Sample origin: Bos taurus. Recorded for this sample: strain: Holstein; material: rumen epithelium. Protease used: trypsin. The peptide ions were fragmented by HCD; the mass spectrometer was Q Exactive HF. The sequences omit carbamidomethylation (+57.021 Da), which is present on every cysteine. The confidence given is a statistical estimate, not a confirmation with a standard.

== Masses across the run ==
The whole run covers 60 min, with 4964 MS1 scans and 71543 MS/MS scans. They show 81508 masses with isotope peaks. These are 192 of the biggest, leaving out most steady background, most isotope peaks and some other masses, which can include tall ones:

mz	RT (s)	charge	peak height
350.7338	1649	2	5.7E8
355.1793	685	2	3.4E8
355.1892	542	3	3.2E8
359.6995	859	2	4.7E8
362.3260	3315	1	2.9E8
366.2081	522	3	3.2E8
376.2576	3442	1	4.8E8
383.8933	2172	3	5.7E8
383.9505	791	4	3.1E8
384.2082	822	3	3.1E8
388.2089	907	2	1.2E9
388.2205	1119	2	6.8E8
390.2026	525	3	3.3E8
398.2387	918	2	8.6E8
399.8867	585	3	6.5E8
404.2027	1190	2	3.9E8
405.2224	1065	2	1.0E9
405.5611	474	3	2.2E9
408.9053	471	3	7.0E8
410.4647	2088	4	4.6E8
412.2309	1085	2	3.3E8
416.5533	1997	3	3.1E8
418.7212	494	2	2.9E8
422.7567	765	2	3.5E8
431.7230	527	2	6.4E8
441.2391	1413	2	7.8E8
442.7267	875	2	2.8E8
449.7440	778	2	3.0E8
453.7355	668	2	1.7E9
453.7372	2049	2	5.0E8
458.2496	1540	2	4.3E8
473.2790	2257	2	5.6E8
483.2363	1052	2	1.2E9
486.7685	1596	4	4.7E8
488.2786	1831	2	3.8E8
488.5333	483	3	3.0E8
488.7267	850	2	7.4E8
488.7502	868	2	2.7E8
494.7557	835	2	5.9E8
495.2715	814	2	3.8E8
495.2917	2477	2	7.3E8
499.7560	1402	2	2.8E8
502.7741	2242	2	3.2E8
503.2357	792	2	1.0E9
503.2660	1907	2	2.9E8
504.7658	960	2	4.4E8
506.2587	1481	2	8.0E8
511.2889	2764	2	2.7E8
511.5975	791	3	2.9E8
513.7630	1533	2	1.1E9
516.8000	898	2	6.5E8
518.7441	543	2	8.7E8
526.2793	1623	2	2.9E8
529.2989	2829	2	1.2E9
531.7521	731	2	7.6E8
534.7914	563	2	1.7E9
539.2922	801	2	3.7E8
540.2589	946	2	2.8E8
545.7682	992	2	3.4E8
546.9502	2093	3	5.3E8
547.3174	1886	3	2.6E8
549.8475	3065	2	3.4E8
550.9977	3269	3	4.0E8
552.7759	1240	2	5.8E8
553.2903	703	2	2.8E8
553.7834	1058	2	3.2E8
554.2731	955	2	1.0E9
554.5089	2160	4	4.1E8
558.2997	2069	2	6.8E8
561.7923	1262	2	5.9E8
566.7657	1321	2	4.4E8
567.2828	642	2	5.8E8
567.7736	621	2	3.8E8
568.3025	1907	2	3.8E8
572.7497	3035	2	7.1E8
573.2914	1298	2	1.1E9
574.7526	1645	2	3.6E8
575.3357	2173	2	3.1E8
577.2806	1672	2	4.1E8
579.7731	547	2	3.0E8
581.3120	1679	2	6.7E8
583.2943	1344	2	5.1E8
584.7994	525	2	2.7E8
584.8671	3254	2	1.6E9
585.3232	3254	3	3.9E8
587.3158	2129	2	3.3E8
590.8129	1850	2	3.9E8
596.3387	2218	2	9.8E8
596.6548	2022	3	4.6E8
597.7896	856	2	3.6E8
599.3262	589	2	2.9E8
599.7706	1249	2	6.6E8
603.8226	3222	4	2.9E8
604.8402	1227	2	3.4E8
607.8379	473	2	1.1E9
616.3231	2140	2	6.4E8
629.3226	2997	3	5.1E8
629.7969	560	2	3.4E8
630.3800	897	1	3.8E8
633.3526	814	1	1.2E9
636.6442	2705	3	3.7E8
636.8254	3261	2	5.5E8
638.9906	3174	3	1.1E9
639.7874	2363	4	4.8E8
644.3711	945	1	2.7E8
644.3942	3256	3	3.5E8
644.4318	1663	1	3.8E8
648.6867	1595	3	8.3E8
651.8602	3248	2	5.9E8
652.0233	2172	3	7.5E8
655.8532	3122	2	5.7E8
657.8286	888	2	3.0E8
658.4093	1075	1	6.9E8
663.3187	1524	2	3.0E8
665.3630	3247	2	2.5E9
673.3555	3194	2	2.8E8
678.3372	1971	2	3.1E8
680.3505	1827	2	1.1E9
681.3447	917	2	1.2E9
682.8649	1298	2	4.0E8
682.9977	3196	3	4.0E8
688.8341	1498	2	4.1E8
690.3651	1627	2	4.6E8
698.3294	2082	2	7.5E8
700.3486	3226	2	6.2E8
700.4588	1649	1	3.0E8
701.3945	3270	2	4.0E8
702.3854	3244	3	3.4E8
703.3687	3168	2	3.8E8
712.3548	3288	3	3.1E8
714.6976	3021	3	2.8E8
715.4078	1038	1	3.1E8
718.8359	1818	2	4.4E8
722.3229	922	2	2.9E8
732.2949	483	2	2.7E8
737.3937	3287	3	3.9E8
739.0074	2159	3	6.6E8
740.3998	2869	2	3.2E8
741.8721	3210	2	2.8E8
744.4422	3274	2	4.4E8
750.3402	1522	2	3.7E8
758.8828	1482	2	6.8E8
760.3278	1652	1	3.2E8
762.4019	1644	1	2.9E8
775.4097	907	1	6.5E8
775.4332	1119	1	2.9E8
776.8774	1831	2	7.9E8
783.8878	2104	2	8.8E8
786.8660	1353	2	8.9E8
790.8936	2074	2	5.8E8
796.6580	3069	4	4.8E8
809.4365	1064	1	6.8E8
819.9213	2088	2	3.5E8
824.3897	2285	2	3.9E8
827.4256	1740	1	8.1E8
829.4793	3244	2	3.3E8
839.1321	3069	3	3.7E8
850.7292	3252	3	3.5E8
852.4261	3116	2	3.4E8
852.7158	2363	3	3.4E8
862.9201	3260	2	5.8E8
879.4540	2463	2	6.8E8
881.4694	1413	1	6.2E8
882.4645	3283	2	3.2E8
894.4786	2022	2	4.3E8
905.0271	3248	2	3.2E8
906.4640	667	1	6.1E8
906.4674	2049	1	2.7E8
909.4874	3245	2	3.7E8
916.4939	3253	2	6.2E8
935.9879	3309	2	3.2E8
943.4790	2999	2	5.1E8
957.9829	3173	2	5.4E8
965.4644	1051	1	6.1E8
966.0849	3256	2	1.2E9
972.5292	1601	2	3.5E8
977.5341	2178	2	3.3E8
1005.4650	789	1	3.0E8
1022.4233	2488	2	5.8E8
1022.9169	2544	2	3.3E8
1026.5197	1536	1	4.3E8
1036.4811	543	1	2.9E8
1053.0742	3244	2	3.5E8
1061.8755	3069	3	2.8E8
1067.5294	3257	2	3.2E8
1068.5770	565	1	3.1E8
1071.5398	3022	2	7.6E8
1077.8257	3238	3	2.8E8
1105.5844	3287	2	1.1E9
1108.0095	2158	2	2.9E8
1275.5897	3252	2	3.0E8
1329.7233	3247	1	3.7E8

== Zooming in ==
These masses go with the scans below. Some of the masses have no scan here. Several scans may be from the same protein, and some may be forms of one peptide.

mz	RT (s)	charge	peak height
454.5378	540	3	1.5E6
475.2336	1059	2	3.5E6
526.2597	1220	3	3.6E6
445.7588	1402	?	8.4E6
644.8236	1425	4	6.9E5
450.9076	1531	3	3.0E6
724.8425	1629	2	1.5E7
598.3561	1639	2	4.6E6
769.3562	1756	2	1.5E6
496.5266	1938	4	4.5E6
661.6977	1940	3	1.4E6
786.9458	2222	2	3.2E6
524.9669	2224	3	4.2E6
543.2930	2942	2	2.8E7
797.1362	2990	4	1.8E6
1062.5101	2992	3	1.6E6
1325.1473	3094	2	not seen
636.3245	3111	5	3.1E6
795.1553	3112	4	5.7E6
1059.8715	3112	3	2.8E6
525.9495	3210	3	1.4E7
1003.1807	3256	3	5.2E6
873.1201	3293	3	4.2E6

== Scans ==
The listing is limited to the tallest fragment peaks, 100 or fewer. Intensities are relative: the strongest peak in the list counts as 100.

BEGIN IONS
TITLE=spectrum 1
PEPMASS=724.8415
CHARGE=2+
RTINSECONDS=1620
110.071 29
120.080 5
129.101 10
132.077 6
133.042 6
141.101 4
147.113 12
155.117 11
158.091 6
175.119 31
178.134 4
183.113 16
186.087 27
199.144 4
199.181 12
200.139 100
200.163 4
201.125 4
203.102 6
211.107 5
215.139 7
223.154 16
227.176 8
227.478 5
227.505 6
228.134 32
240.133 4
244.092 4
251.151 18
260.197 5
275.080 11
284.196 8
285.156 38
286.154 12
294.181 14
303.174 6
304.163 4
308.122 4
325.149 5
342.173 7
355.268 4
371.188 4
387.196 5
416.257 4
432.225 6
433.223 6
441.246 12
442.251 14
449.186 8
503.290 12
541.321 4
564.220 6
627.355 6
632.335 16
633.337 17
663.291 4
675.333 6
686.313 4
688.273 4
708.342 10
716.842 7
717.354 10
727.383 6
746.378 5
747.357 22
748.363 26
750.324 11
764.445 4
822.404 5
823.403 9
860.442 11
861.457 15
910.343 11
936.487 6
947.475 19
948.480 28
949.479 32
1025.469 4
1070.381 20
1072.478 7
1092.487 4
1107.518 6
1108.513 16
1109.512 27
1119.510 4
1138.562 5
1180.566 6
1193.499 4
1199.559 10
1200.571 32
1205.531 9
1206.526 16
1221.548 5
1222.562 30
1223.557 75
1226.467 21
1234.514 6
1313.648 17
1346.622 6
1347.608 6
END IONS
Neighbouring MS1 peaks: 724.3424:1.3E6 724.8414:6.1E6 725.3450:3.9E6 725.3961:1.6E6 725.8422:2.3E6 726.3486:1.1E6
Peak assignments:
m/z 175.119: y1
m/z 303.174: y2
m/z 416.257: y3
m/z 503.290: y4
m/z 632.335: y5
m/z 747.357: y6
m/z 860.442: y7
m/z 947.475: y8
m/z 1107.518: y9
m/z 1221.548: y10
m/z 228.134: b2
m/z 342.173: b3
m/z 158.091: y1-NH3
m/z 286.154: y2-NH3
m/z 211.107: b2-NH3
m/z 325.149: b3-NH3
m/z 200.139: a2
m/z 133.042: imm(C(cam))
Proposed peptides: {"NINCSIDESLQR": "secure, 99%"}
Protein: Hydroxymethylglutaryl-CoA lyase, mitochondrial (HMGCL, Q29448)

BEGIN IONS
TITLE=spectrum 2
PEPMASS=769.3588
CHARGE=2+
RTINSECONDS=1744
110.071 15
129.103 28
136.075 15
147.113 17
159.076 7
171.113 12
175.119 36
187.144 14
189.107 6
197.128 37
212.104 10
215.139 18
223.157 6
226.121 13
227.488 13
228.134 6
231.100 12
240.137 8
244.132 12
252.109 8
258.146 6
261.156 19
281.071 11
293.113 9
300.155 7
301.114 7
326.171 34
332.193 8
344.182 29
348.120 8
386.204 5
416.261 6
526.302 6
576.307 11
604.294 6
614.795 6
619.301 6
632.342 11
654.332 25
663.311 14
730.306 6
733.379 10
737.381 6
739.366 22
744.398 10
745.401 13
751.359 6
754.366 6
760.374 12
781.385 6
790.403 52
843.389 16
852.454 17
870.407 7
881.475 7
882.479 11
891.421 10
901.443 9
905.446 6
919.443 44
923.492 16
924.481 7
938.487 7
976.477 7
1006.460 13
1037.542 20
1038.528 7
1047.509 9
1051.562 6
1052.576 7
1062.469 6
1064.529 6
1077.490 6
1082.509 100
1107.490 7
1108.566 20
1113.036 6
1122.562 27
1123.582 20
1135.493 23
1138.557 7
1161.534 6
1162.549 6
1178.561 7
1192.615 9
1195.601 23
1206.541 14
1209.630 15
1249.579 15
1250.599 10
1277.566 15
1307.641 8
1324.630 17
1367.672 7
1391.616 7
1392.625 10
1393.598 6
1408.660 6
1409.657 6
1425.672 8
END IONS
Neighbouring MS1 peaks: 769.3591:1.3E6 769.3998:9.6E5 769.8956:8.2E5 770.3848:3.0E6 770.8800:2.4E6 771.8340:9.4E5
Peak assignments:
m/z 147.113: y1
m/z 261.156: y2
m/z 332.193: y3
m/z 1307.641: y11
m/z 654.332: y11 2+
m/z 730.306: b6
m/z 843.389: b7
m/z 1006.460: b8
m/z 1135.493: b9
m/z 1206.541: b10
m/z 1277.566: b11
m/z 1391.616: b12
m/z 129.103: y1-H2O
m/z 244.132: y2-NH3
m/z 386.204: y4-NH3
m/z 790.403: y7-H2O
m/z 905.446: y8-H2O
m/z 1107.490: a9
m/z 1249.579: a11
m/z 136.075: imm(Y)
m/z 1392.625: b12 iso1
Proposed peptides: {"DDVREDLYEAANK": "secure, 99%"}
Protein: Prostaglandin E synthase 2 (PTGES2, Q66LN0)
Probable co-eluting peptide: ITEIYEGTSEIQR, 2+, precursor 769.89. Ions: y1 175.119, b2 215.139, b3 344.182, y3 416.261, y5 632.342, y9 1082.509, y10 1195.601

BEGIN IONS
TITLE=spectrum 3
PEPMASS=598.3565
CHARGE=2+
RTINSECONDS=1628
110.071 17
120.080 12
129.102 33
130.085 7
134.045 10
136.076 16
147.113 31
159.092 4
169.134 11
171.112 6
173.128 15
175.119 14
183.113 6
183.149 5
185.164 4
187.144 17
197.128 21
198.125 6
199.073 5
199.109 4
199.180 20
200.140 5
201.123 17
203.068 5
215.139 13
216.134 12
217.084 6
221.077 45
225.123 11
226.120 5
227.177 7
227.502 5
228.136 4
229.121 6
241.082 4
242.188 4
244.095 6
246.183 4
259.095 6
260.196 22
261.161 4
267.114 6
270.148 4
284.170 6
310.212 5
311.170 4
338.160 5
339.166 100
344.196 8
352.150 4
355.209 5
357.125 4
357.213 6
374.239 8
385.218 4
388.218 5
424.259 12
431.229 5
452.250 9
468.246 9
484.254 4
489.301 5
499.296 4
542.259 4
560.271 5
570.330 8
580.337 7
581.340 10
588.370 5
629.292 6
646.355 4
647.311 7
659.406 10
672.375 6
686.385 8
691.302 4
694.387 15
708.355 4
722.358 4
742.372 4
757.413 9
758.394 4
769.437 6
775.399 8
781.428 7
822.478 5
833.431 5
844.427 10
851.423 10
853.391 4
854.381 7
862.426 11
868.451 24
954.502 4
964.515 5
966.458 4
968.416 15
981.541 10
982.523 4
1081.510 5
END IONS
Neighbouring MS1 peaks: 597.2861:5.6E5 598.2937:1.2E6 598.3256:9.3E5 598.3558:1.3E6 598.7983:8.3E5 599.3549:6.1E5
Peak assignments:
m/z 147.113: y1
m/z 260.196: y2
m/z 261.161: b2
m/z 374.239: b3
m/z 588.370: b5
m/z 822.478: b7
m/z 129.102: y1-H2O
m/z 130.085: y1-NH3
m/z 242.188: y2-H2O
m/z 357.213: y4-NH3
m/z 120.080: imm(F)
Proposed peptides: {"IFLTISFGGIK": "probable, 90%"}
Protein: DAB adaptor protein 1 (DAB1, A0AAA9TXE1)

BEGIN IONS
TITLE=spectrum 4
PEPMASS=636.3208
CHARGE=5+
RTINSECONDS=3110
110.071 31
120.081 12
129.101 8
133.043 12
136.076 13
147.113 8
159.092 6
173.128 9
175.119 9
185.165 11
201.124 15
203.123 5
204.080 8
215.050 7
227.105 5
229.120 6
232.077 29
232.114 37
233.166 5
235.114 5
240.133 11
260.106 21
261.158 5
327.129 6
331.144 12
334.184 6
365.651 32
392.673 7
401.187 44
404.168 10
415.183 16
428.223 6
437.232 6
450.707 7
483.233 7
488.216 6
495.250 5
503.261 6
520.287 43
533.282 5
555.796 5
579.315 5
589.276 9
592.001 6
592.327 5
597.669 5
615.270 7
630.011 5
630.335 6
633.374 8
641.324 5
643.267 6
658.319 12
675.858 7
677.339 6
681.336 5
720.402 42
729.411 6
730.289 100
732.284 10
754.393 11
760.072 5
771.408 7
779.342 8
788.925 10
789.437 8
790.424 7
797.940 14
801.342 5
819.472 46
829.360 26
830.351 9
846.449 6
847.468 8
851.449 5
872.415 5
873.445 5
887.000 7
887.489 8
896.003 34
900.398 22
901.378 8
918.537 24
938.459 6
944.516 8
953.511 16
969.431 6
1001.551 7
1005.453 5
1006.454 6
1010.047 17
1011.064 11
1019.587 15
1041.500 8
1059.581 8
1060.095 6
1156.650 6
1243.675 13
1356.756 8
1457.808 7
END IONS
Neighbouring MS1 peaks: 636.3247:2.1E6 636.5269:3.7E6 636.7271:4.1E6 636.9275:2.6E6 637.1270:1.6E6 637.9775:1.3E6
Peak assignments:
m/z 175.119: y1
m/z 520.287: y4
m/z 633.374: y5
m/z 720.402: y6
m/z 819.472: y7
m/z 918.537: y8
m/z 1019.587: y9
m/z 1156.650: y10
m/z 1243.675: y11
m/z 1356.756: y12
m/z 1457.808: y13
m/z 729.411: y13 2+
m/z 797.940: y14 2+
m/z 847.468: y15 2+
m/z 896.003: y16 2+
m/z 597.669: y16 3+
m/z 953.511: y17 2+
m/z 1010.047: y18 2+
m/z 1059.581: y19 2+
m/z 760.072: y20 3+
m/z 404.168: b3
m/z 615.270: b5
m/z 730.289: b6
m/z 365.651: b6 2+
m/z 829.360: b7
m/z 415.183: b7 2+
m/z 900.398: b8
m/z 450.707: b8 2+
m/z 503.261: y4-NH3
m/z 788.925: y14-H2O 2+
m/z 789.437: y14-NH3 2+
m/z 887.000: y16-H2O 2+
m/z 887.489: y16-NH3 2+
m/z 944.516: y17-H2O 2+
m/z 1001.551: y18-NH3 2+
m/z 173.128: IS-CO internal
m/z 201.124: IS internal
m/z 260.106: CV internal
m/z 327.129: PND internal
m/z 331.144: VAC internal
m/z 334.184: PVH internal
m/z 483.233: RPND internal
m/z 488.216: CVLD internal
m/z 110.071: imm(H)
m/z 120.081: imm(F)
m/z 133.043: imm(C(cam))
Proposed peptides: {"SCRPNDVACVLDPVHTISHTVVSLPTFR": "secure, 99%"}
Protein: Fibulin-1 (FBLN1, A0A3Q1MJB2)

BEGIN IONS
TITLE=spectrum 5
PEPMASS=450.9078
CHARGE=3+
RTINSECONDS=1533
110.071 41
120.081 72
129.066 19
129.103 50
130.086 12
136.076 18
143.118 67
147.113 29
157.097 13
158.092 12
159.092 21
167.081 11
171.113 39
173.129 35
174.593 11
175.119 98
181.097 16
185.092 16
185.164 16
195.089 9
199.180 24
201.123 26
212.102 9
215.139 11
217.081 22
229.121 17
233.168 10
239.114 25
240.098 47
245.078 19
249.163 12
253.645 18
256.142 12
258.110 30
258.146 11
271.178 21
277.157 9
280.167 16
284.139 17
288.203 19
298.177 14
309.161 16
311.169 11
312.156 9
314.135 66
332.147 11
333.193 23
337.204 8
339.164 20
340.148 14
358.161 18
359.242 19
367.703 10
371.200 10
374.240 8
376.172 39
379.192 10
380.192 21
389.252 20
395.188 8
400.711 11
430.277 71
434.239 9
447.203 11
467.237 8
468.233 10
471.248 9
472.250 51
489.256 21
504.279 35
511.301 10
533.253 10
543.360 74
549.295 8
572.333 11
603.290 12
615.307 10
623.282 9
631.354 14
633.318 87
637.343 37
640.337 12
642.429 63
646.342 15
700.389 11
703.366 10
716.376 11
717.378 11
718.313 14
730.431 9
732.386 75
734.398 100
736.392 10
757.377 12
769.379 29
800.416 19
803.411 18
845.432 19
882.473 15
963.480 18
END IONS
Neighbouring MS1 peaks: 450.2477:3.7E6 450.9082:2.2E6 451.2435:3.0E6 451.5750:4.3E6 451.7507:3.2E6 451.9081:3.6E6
Peak assignments:
m/z 175.119: y1
m/z 288.203: y2
m/z 637.343: y4
m/z 734.398: y5
m/z 367.703: y5 2+
m/z 239.114: b2
m/z 376.172: b3
m/z 489.256: b4
m/z 309.161: b5 2+
m/z 158.092: y1-NH3
m/z 271.178: y2-NH3
m/z 434.239: y3-NH3
m/z 717.378: y5-NH3
m/z 845.432: y6-NH3
m/z 358.161: b3-H2O
m/z 471.248: b4-H2O
m/z 447.203: PWY internal
m/z 110.071: imm(H)
m/z 136.076: imm(Y)
m/z 159.092: imm(W)
Proposed peptides: {"HTHIQPWYLR": "secure, 99%"}
Protein: Prostaglandin E synthase 2 (PTGES2, Q66LN0)
Probable co-eluting peptide: EQVIAALR, 2+, precursor 450.27. Ions: b2 258.110, y3 359.242, y4 430.277, y5 543.360, y6 642.429

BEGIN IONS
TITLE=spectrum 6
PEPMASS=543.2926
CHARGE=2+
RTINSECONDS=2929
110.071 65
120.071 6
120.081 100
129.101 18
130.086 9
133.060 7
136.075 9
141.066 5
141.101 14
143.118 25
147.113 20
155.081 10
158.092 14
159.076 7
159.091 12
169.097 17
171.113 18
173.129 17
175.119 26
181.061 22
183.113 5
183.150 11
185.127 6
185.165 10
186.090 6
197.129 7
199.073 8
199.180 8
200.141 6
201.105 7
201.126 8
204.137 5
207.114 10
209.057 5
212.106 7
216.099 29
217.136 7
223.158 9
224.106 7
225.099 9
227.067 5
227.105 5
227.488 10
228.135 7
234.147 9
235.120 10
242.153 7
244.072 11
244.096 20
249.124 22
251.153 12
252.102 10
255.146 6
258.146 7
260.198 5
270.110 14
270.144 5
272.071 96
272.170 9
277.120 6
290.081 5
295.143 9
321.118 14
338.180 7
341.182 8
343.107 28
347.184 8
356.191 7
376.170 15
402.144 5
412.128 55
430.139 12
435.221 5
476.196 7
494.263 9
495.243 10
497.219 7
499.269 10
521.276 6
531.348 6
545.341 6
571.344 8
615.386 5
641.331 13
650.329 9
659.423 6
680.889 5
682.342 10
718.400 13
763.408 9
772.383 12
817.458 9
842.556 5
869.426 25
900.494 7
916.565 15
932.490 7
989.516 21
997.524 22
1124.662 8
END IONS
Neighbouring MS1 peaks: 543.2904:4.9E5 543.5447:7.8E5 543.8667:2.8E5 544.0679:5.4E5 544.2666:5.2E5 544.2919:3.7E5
Peak assignments: none
Proposed peptides: no confident match

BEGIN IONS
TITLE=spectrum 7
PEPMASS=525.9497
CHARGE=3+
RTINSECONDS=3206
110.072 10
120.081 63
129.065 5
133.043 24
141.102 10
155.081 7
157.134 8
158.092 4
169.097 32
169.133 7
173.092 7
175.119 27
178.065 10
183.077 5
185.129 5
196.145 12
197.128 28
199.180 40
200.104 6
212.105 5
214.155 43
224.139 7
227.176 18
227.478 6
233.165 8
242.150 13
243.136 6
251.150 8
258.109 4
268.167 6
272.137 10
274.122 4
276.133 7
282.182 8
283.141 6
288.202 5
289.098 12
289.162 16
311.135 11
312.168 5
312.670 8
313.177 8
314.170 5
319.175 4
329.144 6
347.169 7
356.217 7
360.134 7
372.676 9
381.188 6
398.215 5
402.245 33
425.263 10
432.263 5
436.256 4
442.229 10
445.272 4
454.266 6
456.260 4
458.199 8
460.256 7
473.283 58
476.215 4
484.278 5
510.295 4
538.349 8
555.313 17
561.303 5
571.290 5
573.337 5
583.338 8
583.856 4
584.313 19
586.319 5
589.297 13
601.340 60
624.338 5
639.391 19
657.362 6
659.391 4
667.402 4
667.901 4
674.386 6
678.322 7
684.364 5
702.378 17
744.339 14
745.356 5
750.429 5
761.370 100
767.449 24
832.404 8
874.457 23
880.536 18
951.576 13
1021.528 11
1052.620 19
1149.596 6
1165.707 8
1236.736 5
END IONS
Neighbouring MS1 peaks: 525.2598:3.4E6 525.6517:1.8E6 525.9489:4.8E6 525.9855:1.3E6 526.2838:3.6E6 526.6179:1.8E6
Peak assignments:
m/z 175.119: y1
m/z 289.162: y2
m/z 402.245: y3
m/z 473.283: y4
m/z 601.340: y5
m/z 761.370: y6
m/z 381.188: y6 2+
m/z 874.457: y7
m/z 1021.528: y8
m/z 227.176: b2
m/z 356.217: b3
m/z 484.278: b5
m/z 555.313: b6
m/z 702.378: b7
m/z 158.092: y1-NH3
m/z 272.137: y2-NH3
m/z 456.260: y4-NH3
m/z 584.313: y5-NH3
m/z 744.339: y6-NH3
m/z 372.676: y6-NH3 2+
m/z 684.364: b7-H2O
m/z 199.180: a2
m/z 674.386: a7
m/z 129.065: AG internal
m/z 157.134: AL-CO internal
m/z 185.129: AL internal
m/z 200.104: QA internal
m/z 258.109: EAG internal
m/z 274.122: IC internal
m/z 276.133: GAF internal
m/z 289.098: CQ internal
m/z 314.170: LEA internal
m/z 329.144: EAGA internal
m/z 347.169: AGAF internal
m/z 360.134: CQA internal
m/z 120.081: imm(F)
m/z 133.043: imm(C(cam))
Proposed peptides: {"LLEAGAFICQALNR": "secure, 99%"}
Protein: Hydroxymethylglutaryl-CoA lyase, mitochondrial (HMGCL, Q29448)
Probable co-eluting peptide: QLPALTALQTLHLR, 3+, precursor 525.65. Ions: b2 242.150, y2 288.202, y3 425.263, y4 538.349, y5 639.391, y6 767.449, y7 880.536, y8 951.576, y9 1052.620, y10 1165.707, y11 1236.736

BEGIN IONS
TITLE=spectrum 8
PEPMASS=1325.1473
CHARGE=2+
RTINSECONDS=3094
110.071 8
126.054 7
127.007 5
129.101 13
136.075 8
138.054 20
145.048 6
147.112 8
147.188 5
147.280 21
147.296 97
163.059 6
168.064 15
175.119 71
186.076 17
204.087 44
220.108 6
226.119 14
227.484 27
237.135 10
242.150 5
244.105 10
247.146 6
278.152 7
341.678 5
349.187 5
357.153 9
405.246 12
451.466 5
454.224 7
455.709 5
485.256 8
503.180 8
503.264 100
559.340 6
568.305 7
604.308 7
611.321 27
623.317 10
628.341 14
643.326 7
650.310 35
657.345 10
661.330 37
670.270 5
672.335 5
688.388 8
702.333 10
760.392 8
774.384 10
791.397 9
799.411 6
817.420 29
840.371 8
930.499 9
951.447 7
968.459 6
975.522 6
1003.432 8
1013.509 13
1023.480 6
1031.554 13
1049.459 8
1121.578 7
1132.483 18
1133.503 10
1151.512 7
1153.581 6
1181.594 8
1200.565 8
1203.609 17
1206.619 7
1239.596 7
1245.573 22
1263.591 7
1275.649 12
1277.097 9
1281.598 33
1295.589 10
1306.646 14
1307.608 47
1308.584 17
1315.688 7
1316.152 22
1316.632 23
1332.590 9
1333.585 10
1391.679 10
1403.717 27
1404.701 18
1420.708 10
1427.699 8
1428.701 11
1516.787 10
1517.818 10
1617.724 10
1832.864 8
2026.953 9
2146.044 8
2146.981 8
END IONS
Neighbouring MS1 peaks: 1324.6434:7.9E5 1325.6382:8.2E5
Peak assignments:
m/z 147.112: y1
m/z 278.152: y2
m/z 349.187: y3
m/z 503.264: y5
m/z 604.308: y6
m/z 661.330: y7
m/z 760.392: y8
m/z 817.420: y9
m/z 930.499: y10
m/z 1031.554: y11
m/z 1203.609: y13
m/z 1403.717: y15
m/z 1516.787: y16
m/z 405.246: b3
m/z 623.317: b5
m/z 840.371: b7
m/z 1003.432: b8
m/z 1132.483: b9
m/z 1245.573: b10
m/z 1332.590: b11
m/z 1617.724: b14
m/z 2146.044: b20
m/z 129.101: y1-H2O
m/z 643.326: y7-H2O
m/z 799.411: y9-H2O
m/z 2026.953: b19-H2O
m/z 1316.152: p-NH3 2+
m/z 226.119: PGA internal
m/z 136.075: imm(Y)
m/z 1333.585: b11 iso1
Proposed peptides: {"KLYSMGCYEISLGDTIGVGTPGAMK at M+1": "secure, 99%"}
Protein: Hydroxymethylglutaryl-CoA lyase, mitochondrial (HMGCL, Q29448)

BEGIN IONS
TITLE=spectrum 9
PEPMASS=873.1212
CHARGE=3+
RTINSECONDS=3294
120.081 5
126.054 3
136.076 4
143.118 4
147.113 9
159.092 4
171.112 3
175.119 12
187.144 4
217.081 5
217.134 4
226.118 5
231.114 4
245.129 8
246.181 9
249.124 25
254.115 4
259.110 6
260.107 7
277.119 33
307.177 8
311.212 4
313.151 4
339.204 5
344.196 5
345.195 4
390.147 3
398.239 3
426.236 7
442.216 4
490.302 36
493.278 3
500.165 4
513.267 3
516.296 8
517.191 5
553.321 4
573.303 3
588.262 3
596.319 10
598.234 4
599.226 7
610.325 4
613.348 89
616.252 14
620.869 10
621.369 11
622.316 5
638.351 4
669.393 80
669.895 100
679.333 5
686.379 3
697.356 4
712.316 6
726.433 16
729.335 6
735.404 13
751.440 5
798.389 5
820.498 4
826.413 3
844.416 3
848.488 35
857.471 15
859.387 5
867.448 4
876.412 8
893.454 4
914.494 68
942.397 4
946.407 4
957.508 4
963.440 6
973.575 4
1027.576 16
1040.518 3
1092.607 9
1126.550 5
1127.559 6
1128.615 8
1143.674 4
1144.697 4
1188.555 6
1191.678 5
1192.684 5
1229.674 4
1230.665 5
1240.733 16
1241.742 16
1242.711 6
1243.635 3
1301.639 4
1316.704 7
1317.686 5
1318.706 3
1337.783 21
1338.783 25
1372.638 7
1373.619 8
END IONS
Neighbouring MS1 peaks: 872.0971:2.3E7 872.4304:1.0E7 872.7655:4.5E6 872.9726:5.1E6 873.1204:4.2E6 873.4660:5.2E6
Peak assignments:
m/z 175.119: y1
m/z 516.296: y4
m/z 613.348: y5
m/z 307.177: y5 2+
m/z 726.433: y6
m/z 857.471: y7
m/z 914.494: y8
m/z 1027.576: y9
m/z 1128.615: y10
m/z 1229.674: y11
m/z 1316.704: y12
m/z 217.081: b2
m/z 517.191: b5
m/z 616.252: b6
m/z 729.335: b7
m/z 876.412: b8
m/z 963.440: b9
m/z 1188.555: b12
m/z 1301.639: b13
m/z 596.319: y5-NH3
m/z 735.404: y14-NH3 2+
m/z 500.165: b5-NH3
m/z 599.226: b6-NH3
m/z 712.316: b7-NH3
m/z 859.387: b8-NH3
m/z 946.407: b9-NH3
m/z 588.262: a6
m/z 867.448: p-NH3 3+
m/z 226.118: PAG internal
m/z 313.151: SPAG internal
m/z 339.204: PAGI internal
m/z 426.236: PAGIS internal
m/z 120.081: imm(F)
Proposed peptides: {"TDEGNVLFSPAGISTTIGMLPPMIR": "secure, 99%"}
Protein: Serpin family B member 13 (SERPINB13, E1BIP8)

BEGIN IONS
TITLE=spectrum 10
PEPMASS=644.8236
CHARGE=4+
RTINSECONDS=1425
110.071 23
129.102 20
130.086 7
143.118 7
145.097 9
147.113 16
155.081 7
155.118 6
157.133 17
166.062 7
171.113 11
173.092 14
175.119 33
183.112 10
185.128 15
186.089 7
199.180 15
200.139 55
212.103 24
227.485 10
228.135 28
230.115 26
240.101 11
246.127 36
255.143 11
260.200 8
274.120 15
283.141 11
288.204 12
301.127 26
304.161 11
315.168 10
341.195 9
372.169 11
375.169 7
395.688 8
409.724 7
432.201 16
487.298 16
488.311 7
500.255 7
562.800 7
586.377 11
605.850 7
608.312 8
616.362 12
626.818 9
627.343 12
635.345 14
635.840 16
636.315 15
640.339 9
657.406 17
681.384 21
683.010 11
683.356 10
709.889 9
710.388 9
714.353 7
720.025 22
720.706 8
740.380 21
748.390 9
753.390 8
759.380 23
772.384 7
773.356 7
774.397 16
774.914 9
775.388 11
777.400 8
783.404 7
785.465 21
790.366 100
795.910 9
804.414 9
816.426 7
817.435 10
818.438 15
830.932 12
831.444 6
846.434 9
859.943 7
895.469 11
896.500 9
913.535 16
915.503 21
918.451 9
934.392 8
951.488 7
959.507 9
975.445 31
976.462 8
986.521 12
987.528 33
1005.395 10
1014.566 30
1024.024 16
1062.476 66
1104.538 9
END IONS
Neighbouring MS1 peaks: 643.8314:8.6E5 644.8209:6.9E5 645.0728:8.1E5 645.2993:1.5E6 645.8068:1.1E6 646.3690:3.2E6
Peak assignments:
m/z 175.119: y1
m/z 681.384: y5
m/z 341.195: y5 2+
m/z 818.438: y6
m/z 409.724: y6 2+
m/z 709.889: y11 2+
m/z 774.397: y12 2+
m/z 830.932: y13 2+
m/z 895.469: y14 2+
m/z 959.507: y15 2+
m/z 1024.024: y16 2+
m/z 683.010: y16 3+
m/z 759.380: y18 3+
m/z 230.115: b3
m/z 212.103: b3-H2O
m/z 283.141: b4-H2O
m/z 110.071: imm(H)
m/z 710.388: y11 2+ iso1
Proposed peptides: {"GATATQEQELEKTEEIHHQLQR": "secure, 99%"}
Protein: Serpin family B member 13 (SERPINB13, E1BIP8)
Probable co-eluting peptide: CLTQQAVALQR, 2+, precursor 644.35. Ions: b2 274.120, b3 375.169, y4 487.298, y6 657.406, y7 785.465, y9 1014.566

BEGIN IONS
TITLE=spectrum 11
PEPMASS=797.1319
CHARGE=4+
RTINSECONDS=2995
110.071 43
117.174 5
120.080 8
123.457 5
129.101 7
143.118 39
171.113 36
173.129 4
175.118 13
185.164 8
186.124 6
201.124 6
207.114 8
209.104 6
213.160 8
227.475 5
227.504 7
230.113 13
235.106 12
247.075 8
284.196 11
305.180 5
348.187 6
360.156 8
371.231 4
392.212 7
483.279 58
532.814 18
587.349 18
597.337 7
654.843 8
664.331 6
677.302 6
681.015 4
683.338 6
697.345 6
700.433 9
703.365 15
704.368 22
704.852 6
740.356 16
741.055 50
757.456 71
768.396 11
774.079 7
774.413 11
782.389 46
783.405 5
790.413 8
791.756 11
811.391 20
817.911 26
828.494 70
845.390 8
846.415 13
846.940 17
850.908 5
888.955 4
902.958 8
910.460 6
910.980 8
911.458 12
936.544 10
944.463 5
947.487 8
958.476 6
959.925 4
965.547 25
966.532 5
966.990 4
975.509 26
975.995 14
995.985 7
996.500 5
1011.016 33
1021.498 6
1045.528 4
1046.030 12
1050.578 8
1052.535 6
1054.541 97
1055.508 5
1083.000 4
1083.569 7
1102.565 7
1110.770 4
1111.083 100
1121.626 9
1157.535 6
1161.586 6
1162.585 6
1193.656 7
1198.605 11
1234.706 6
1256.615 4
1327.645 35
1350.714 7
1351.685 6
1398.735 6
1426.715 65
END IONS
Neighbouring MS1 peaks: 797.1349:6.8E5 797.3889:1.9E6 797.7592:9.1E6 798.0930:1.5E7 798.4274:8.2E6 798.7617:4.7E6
Peak assignments:
m/z 305.180: y3
m/z 392.212: y4
m/z 683.338: y6
m/z 740.356: y7
m/z 811.391: y8
m/z 910.460: y9
m/z 1350.714: y13
m/z 677.302: b6
m/z 845.390: b8
m/z 958.476: b9
m/z 129.101: y1-H2O
m/z 186.124: y2-H2O
m/z 110.071: imm(H)
m/z 120.080: imm(F)
Proposed peptides: {"FGTFHSPALEDADFDGKPMVLVAGQYSTGK": "probable, 90%"}
Protein: EH-domain containing 2 (EHD2, Q2KJ47)
Probable co-eluting peptide: AVLSAEQLRDDEVHAGLGELLR, 3+, precursor 797.76. Ions: b2 171.113, y1 175.118, b3 284.196, y5 587.349, y6 700.433, y7 757.456, y8 828.494, y9 965.547, b10 1083.569, y11 1193.656, b11 1198.605, b12 1327.645, b13 1426.715

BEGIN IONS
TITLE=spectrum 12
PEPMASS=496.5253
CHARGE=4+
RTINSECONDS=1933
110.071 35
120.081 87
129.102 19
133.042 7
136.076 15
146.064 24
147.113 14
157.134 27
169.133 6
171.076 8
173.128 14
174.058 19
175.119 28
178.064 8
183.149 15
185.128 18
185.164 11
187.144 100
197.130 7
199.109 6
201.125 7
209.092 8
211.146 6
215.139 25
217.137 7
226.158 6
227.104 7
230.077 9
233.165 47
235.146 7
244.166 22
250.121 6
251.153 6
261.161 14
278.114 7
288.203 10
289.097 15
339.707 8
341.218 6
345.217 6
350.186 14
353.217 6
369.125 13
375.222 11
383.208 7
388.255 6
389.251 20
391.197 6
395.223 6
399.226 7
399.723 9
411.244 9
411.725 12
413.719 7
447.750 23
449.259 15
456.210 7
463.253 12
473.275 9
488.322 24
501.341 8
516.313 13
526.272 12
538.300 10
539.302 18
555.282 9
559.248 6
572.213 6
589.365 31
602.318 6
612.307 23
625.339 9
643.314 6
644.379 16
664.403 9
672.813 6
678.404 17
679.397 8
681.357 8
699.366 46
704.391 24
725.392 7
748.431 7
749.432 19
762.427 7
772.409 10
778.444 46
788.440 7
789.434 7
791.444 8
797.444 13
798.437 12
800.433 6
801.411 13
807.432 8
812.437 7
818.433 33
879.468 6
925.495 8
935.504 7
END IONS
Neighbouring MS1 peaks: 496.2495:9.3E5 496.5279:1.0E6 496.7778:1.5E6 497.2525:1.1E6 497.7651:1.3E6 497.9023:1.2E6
Peak assignments:
m/z 147.113: y1
m/z 244.166: y2
m/z 345.217: y3
m/z 473.275: y5
m/z 602.318: y6
m/z 699.366: y7
m/z 350.186: y7 2+
m/z 812.437: y15 2+
m/z 261.161: b2
m/z 798.437: b7
m/z 399.723: b7 2+
m/z 935.504: b8
m/z 129.102: y1-H2O
m/z 399.226: y4-NH3
m/z 681.357: y7-H2O
m/z 233.165: a2
m/z 456.210: PEGAT internal
m/z 110.071: imm(H)
m/z 120.081: imm(F)
Proposed peptides: {"FLVTSHIHLHVPEGATPK": "secure, 99%"}
Protein: Lon protease homolog, mitochondrial (LONP1, Q59HJ6)
Probable co-eluting peptide: TINYIQLK, 2+, precursor 496.79. Ions: b2 215.139, y3 388.255, y4 501.341, y5 664.403, y6 778.444

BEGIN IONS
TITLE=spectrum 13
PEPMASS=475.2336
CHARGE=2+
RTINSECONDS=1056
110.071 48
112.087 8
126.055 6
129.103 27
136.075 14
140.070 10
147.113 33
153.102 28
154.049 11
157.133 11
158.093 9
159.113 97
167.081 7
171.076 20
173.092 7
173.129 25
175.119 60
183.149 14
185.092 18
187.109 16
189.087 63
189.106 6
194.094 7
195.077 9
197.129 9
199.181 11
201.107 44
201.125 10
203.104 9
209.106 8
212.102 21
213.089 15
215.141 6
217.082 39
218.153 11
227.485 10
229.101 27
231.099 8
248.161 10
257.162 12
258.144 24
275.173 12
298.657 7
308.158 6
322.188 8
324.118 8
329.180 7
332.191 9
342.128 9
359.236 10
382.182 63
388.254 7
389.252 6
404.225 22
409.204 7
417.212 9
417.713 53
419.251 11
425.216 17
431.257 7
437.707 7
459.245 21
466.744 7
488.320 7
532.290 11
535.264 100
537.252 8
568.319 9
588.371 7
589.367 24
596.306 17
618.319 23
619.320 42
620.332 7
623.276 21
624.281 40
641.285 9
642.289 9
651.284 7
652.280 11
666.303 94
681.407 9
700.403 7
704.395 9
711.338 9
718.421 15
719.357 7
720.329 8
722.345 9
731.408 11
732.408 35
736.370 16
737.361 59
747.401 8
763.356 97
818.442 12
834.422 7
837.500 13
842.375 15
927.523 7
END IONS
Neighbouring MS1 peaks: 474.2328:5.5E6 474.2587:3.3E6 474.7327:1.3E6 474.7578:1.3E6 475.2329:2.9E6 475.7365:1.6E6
Peak assignments:
m/z 175.119: y1
m/z 404.225: y3
m/z 535.264: y4
m/z 666.303: y5
m/z 763.356: y6
m/z 382.182: y6 2+
m/z 187.109: b2
m/z 158.093: y1-NH3
m/z 159.113: a2
m/z 112.087: imm(R-NH3)
Proposed peptides: {"SVPMMTQR": "probable, 95%"}
Protein: Serpin family B member 13 (SERPINB13, E1BIP8)

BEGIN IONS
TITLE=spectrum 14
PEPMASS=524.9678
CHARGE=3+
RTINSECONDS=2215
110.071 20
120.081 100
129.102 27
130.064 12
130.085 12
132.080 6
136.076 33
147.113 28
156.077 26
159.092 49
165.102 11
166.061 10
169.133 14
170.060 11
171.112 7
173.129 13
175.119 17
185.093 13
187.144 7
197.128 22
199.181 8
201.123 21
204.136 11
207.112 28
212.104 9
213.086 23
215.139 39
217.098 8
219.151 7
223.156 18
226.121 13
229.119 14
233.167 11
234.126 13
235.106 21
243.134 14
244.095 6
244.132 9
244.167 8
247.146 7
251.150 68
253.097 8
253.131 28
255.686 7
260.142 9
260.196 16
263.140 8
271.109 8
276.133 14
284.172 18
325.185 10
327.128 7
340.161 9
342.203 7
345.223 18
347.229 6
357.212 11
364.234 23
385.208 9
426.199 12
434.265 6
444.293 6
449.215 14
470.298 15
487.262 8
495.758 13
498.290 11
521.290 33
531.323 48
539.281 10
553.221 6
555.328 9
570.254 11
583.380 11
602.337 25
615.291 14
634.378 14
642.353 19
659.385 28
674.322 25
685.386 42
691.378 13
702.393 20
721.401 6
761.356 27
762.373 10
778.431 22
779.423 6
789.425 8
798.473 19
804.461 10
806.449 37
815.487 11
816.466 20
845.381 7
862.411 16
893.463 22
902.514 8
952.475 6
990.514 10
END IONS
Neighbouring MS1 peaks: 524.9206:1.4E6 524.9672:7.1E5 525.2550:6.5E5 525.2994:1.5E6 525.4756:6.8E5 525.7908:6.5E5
Peak assignments:
m/z 147.113: y1
m/z 260.196: y2
m/z 347.229: y3
m/z 434.265: y4
m/z 521.290: y5
m/z 634.378: y6
m/z 721.401: y7
m/z 778.431: y8
m/z 893.463: y9
m/z 990.514: y10
m/z 495.758: y10 2+
m/z 357.212: b3
m/z 470.298: b4
m/z 583.380: b5
m/z 129.102: y1-H2O
m/z 130.085: y1-NH3
Proposed peptides: {"IKDLLPDGSLSSSIK": "probable, 90%"}
Protein: Serpin family B member 13 (SERPINB13, E1BIP8)

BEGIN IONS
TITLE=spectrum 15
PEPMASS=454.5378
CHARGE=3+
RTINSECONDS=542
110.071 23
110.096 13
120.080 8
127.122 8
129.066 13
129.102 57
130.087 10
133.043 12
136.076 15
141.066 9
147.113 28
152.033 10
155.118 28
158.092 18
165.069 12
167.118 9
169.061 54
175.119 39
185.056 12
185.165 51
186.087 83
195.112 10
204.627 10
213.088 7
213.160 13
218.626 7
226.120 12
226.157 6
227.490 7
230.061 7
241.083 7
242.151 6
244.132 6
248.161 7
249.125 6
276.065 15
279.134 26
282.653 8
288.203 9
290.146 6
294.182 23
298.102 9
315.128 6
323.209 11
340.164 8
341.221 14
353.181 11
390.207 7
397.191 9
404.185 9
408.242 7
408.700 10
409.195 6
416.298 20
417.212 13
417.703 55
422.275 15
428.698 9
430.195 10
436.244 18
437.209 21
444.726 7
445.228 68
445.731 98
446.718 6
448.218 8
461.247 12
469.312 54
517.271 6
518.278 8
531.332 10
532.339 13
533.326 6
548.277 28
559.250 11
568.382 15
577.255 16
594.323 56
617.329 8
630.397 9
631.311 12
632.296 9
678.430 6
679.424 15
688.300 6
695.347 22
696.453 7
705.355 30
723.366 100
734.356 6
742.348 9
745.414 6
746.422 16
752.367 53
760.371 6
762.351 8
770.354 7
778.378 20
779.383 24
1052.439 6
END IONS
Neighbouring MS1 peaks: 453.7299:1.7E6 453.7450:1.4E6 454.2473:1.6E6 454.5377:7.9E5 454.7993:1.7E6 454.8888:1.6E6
Peak assignments: none
Proposed peptides: no confident match

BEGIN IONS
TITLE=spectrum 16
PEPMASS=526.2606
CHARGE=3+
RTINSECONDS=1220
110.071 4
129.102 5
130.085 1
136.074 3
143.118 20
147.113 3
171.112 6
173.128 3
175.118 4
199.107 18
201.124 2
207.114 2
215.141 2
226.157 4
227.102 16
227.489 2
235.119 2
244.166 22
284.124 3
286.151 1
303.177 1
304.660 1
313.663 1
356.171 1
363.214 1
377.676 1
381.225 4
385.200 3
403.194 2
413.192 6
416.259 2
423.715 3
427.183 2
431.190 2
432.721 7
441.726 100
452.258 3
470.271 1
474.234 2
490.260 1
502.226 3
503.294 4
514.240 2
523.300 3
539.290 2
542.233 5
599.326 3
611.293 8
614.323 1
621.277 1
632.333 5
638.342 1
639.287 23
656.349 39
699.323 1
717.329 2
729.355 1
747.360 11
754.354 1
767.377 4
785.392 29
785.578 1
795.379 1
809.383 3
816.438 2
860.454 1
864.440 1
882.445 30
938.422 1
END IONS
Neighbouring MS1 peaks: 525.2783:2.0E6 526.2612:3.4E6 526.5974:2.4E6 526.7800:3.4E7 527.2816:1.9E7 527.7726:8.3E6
Compared with scan 1, this peptide measures about 128.09 Da heavier. Shared peaks include that scan's y1, y2, y3, y4, y5, y6 and y7. Shifted by that mass: that scan's b3 to 470.271 (b4 here).
Peak assignments:
m/z 175.118: y1
m/z 303.177: y2
m/z 416.259: y3
m/z 503.294: y4
m/z 632.333: y5
m/z 747.360: y6
m/z 860.454: y7
m/z 474.234: y8 2+
m/z 470.271: b4
m/z 717.329: b6
m/z 286.151: y2-NH3
m/z 614.323: y5-H2O
m/z 729.355: y6-H2O
m/z 452.258: b4-H2O
m/z 699.323: b6-H2O
Proposed peptides: {"KNINCSIDESLQR": "probable, 90%"}
Protein: Hydroxymethylglutaryl-CoA lyase, mitochondrial (HMGCL, Q29448)
Probable co-eluting peptide: GLPEGFAHPK, 2+, precursor 526.78. Ions: y1 147.113, b2 171.112, y2 244.166, y3 381.225, y5 599.326, y6 656.349, y7 785.392, y8 882.445

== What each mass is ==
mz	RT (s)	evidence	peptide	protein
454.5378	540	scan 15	no label	-
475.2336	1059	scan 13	SVPMMTQR	SERPINB13
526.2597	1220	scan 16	KNINCSIDESLQR	HMGCL
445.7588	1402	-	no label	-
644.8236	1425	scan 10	GATATQEQELEKTEEIHHQLQR	SERPINB13
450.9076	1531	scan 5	HTHIQPWYLR	PTGES2
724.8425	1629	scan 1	NINCSIDESLQR	HMGCL
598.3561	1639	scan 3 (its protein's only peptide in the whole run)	IFLTISFGGIK	DAB1 (rests on one peptide)
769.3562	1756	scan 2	DDVREDLYEAANK	PTGES2
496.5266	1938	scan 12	FLVTSHIHLHVPEGATPK	LONP1
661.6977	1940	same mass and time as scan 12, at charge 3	FLVTSHIHLHVPEGATPK	LONP1
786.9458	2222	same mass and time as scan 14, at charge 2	IKDLLPDGSLSSSIK	SERPINB13
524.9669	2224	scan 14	IKDLLPDGSLSSSIK	SERPINB13
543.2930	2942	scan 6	no label	-
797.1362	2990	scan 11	FGTFHSPALEDADFDGKPMVLVAGQYSTGK	EHD2
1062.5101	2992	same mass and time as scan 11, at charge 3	FGTFHSPALEDADFDGKPMVLVAGQYSTGK	EHD2
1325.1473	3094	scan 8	KLYSMGCYEISLGDTIGVGTPGAMK at M+1	HMGCL
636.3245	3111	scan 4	SCRPNDVACVLDPVHTISHTVVSLPTFR	FBLN1
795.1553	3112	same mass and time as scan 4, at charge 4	SCRPNDVACVLDPVHTISHTVVSLPTFR	FBLN1
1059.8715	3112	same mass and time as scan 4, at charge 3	SCRPNDVACVLDPVHTISHTVVSLPTFR	FBLN1
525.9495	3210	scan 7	LLEAGAFICQALNR	HMGCL
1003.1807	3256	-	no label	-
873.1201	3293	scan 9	TDEGNVLFSPAGISTTIGMLPPMIR	SERPINB13

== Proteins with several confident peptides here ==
- Scans 1, 7, 8 and 16: 4 peptides of Hydroxymethylglutaryl-CoA lyase, mitochondrial (HMGCL, Q29448). These scans cover residues 137-149, 191-215 and 299-312 of its 325 residues.
- Scans 2 and 5: 2 peptides of Prostaglandin E synthase 2 (PTGES2, Q66LN0). These scans cover residues 298-310 and 353-362 of its 372 residues.
- Scans 9, 10, 13 and 14: 4 peptides of Serpin family B member 13 (SERPINB13, E1BIP8). These scans cover residues 43-89, 161-175 and 211-218 of its 384 residues.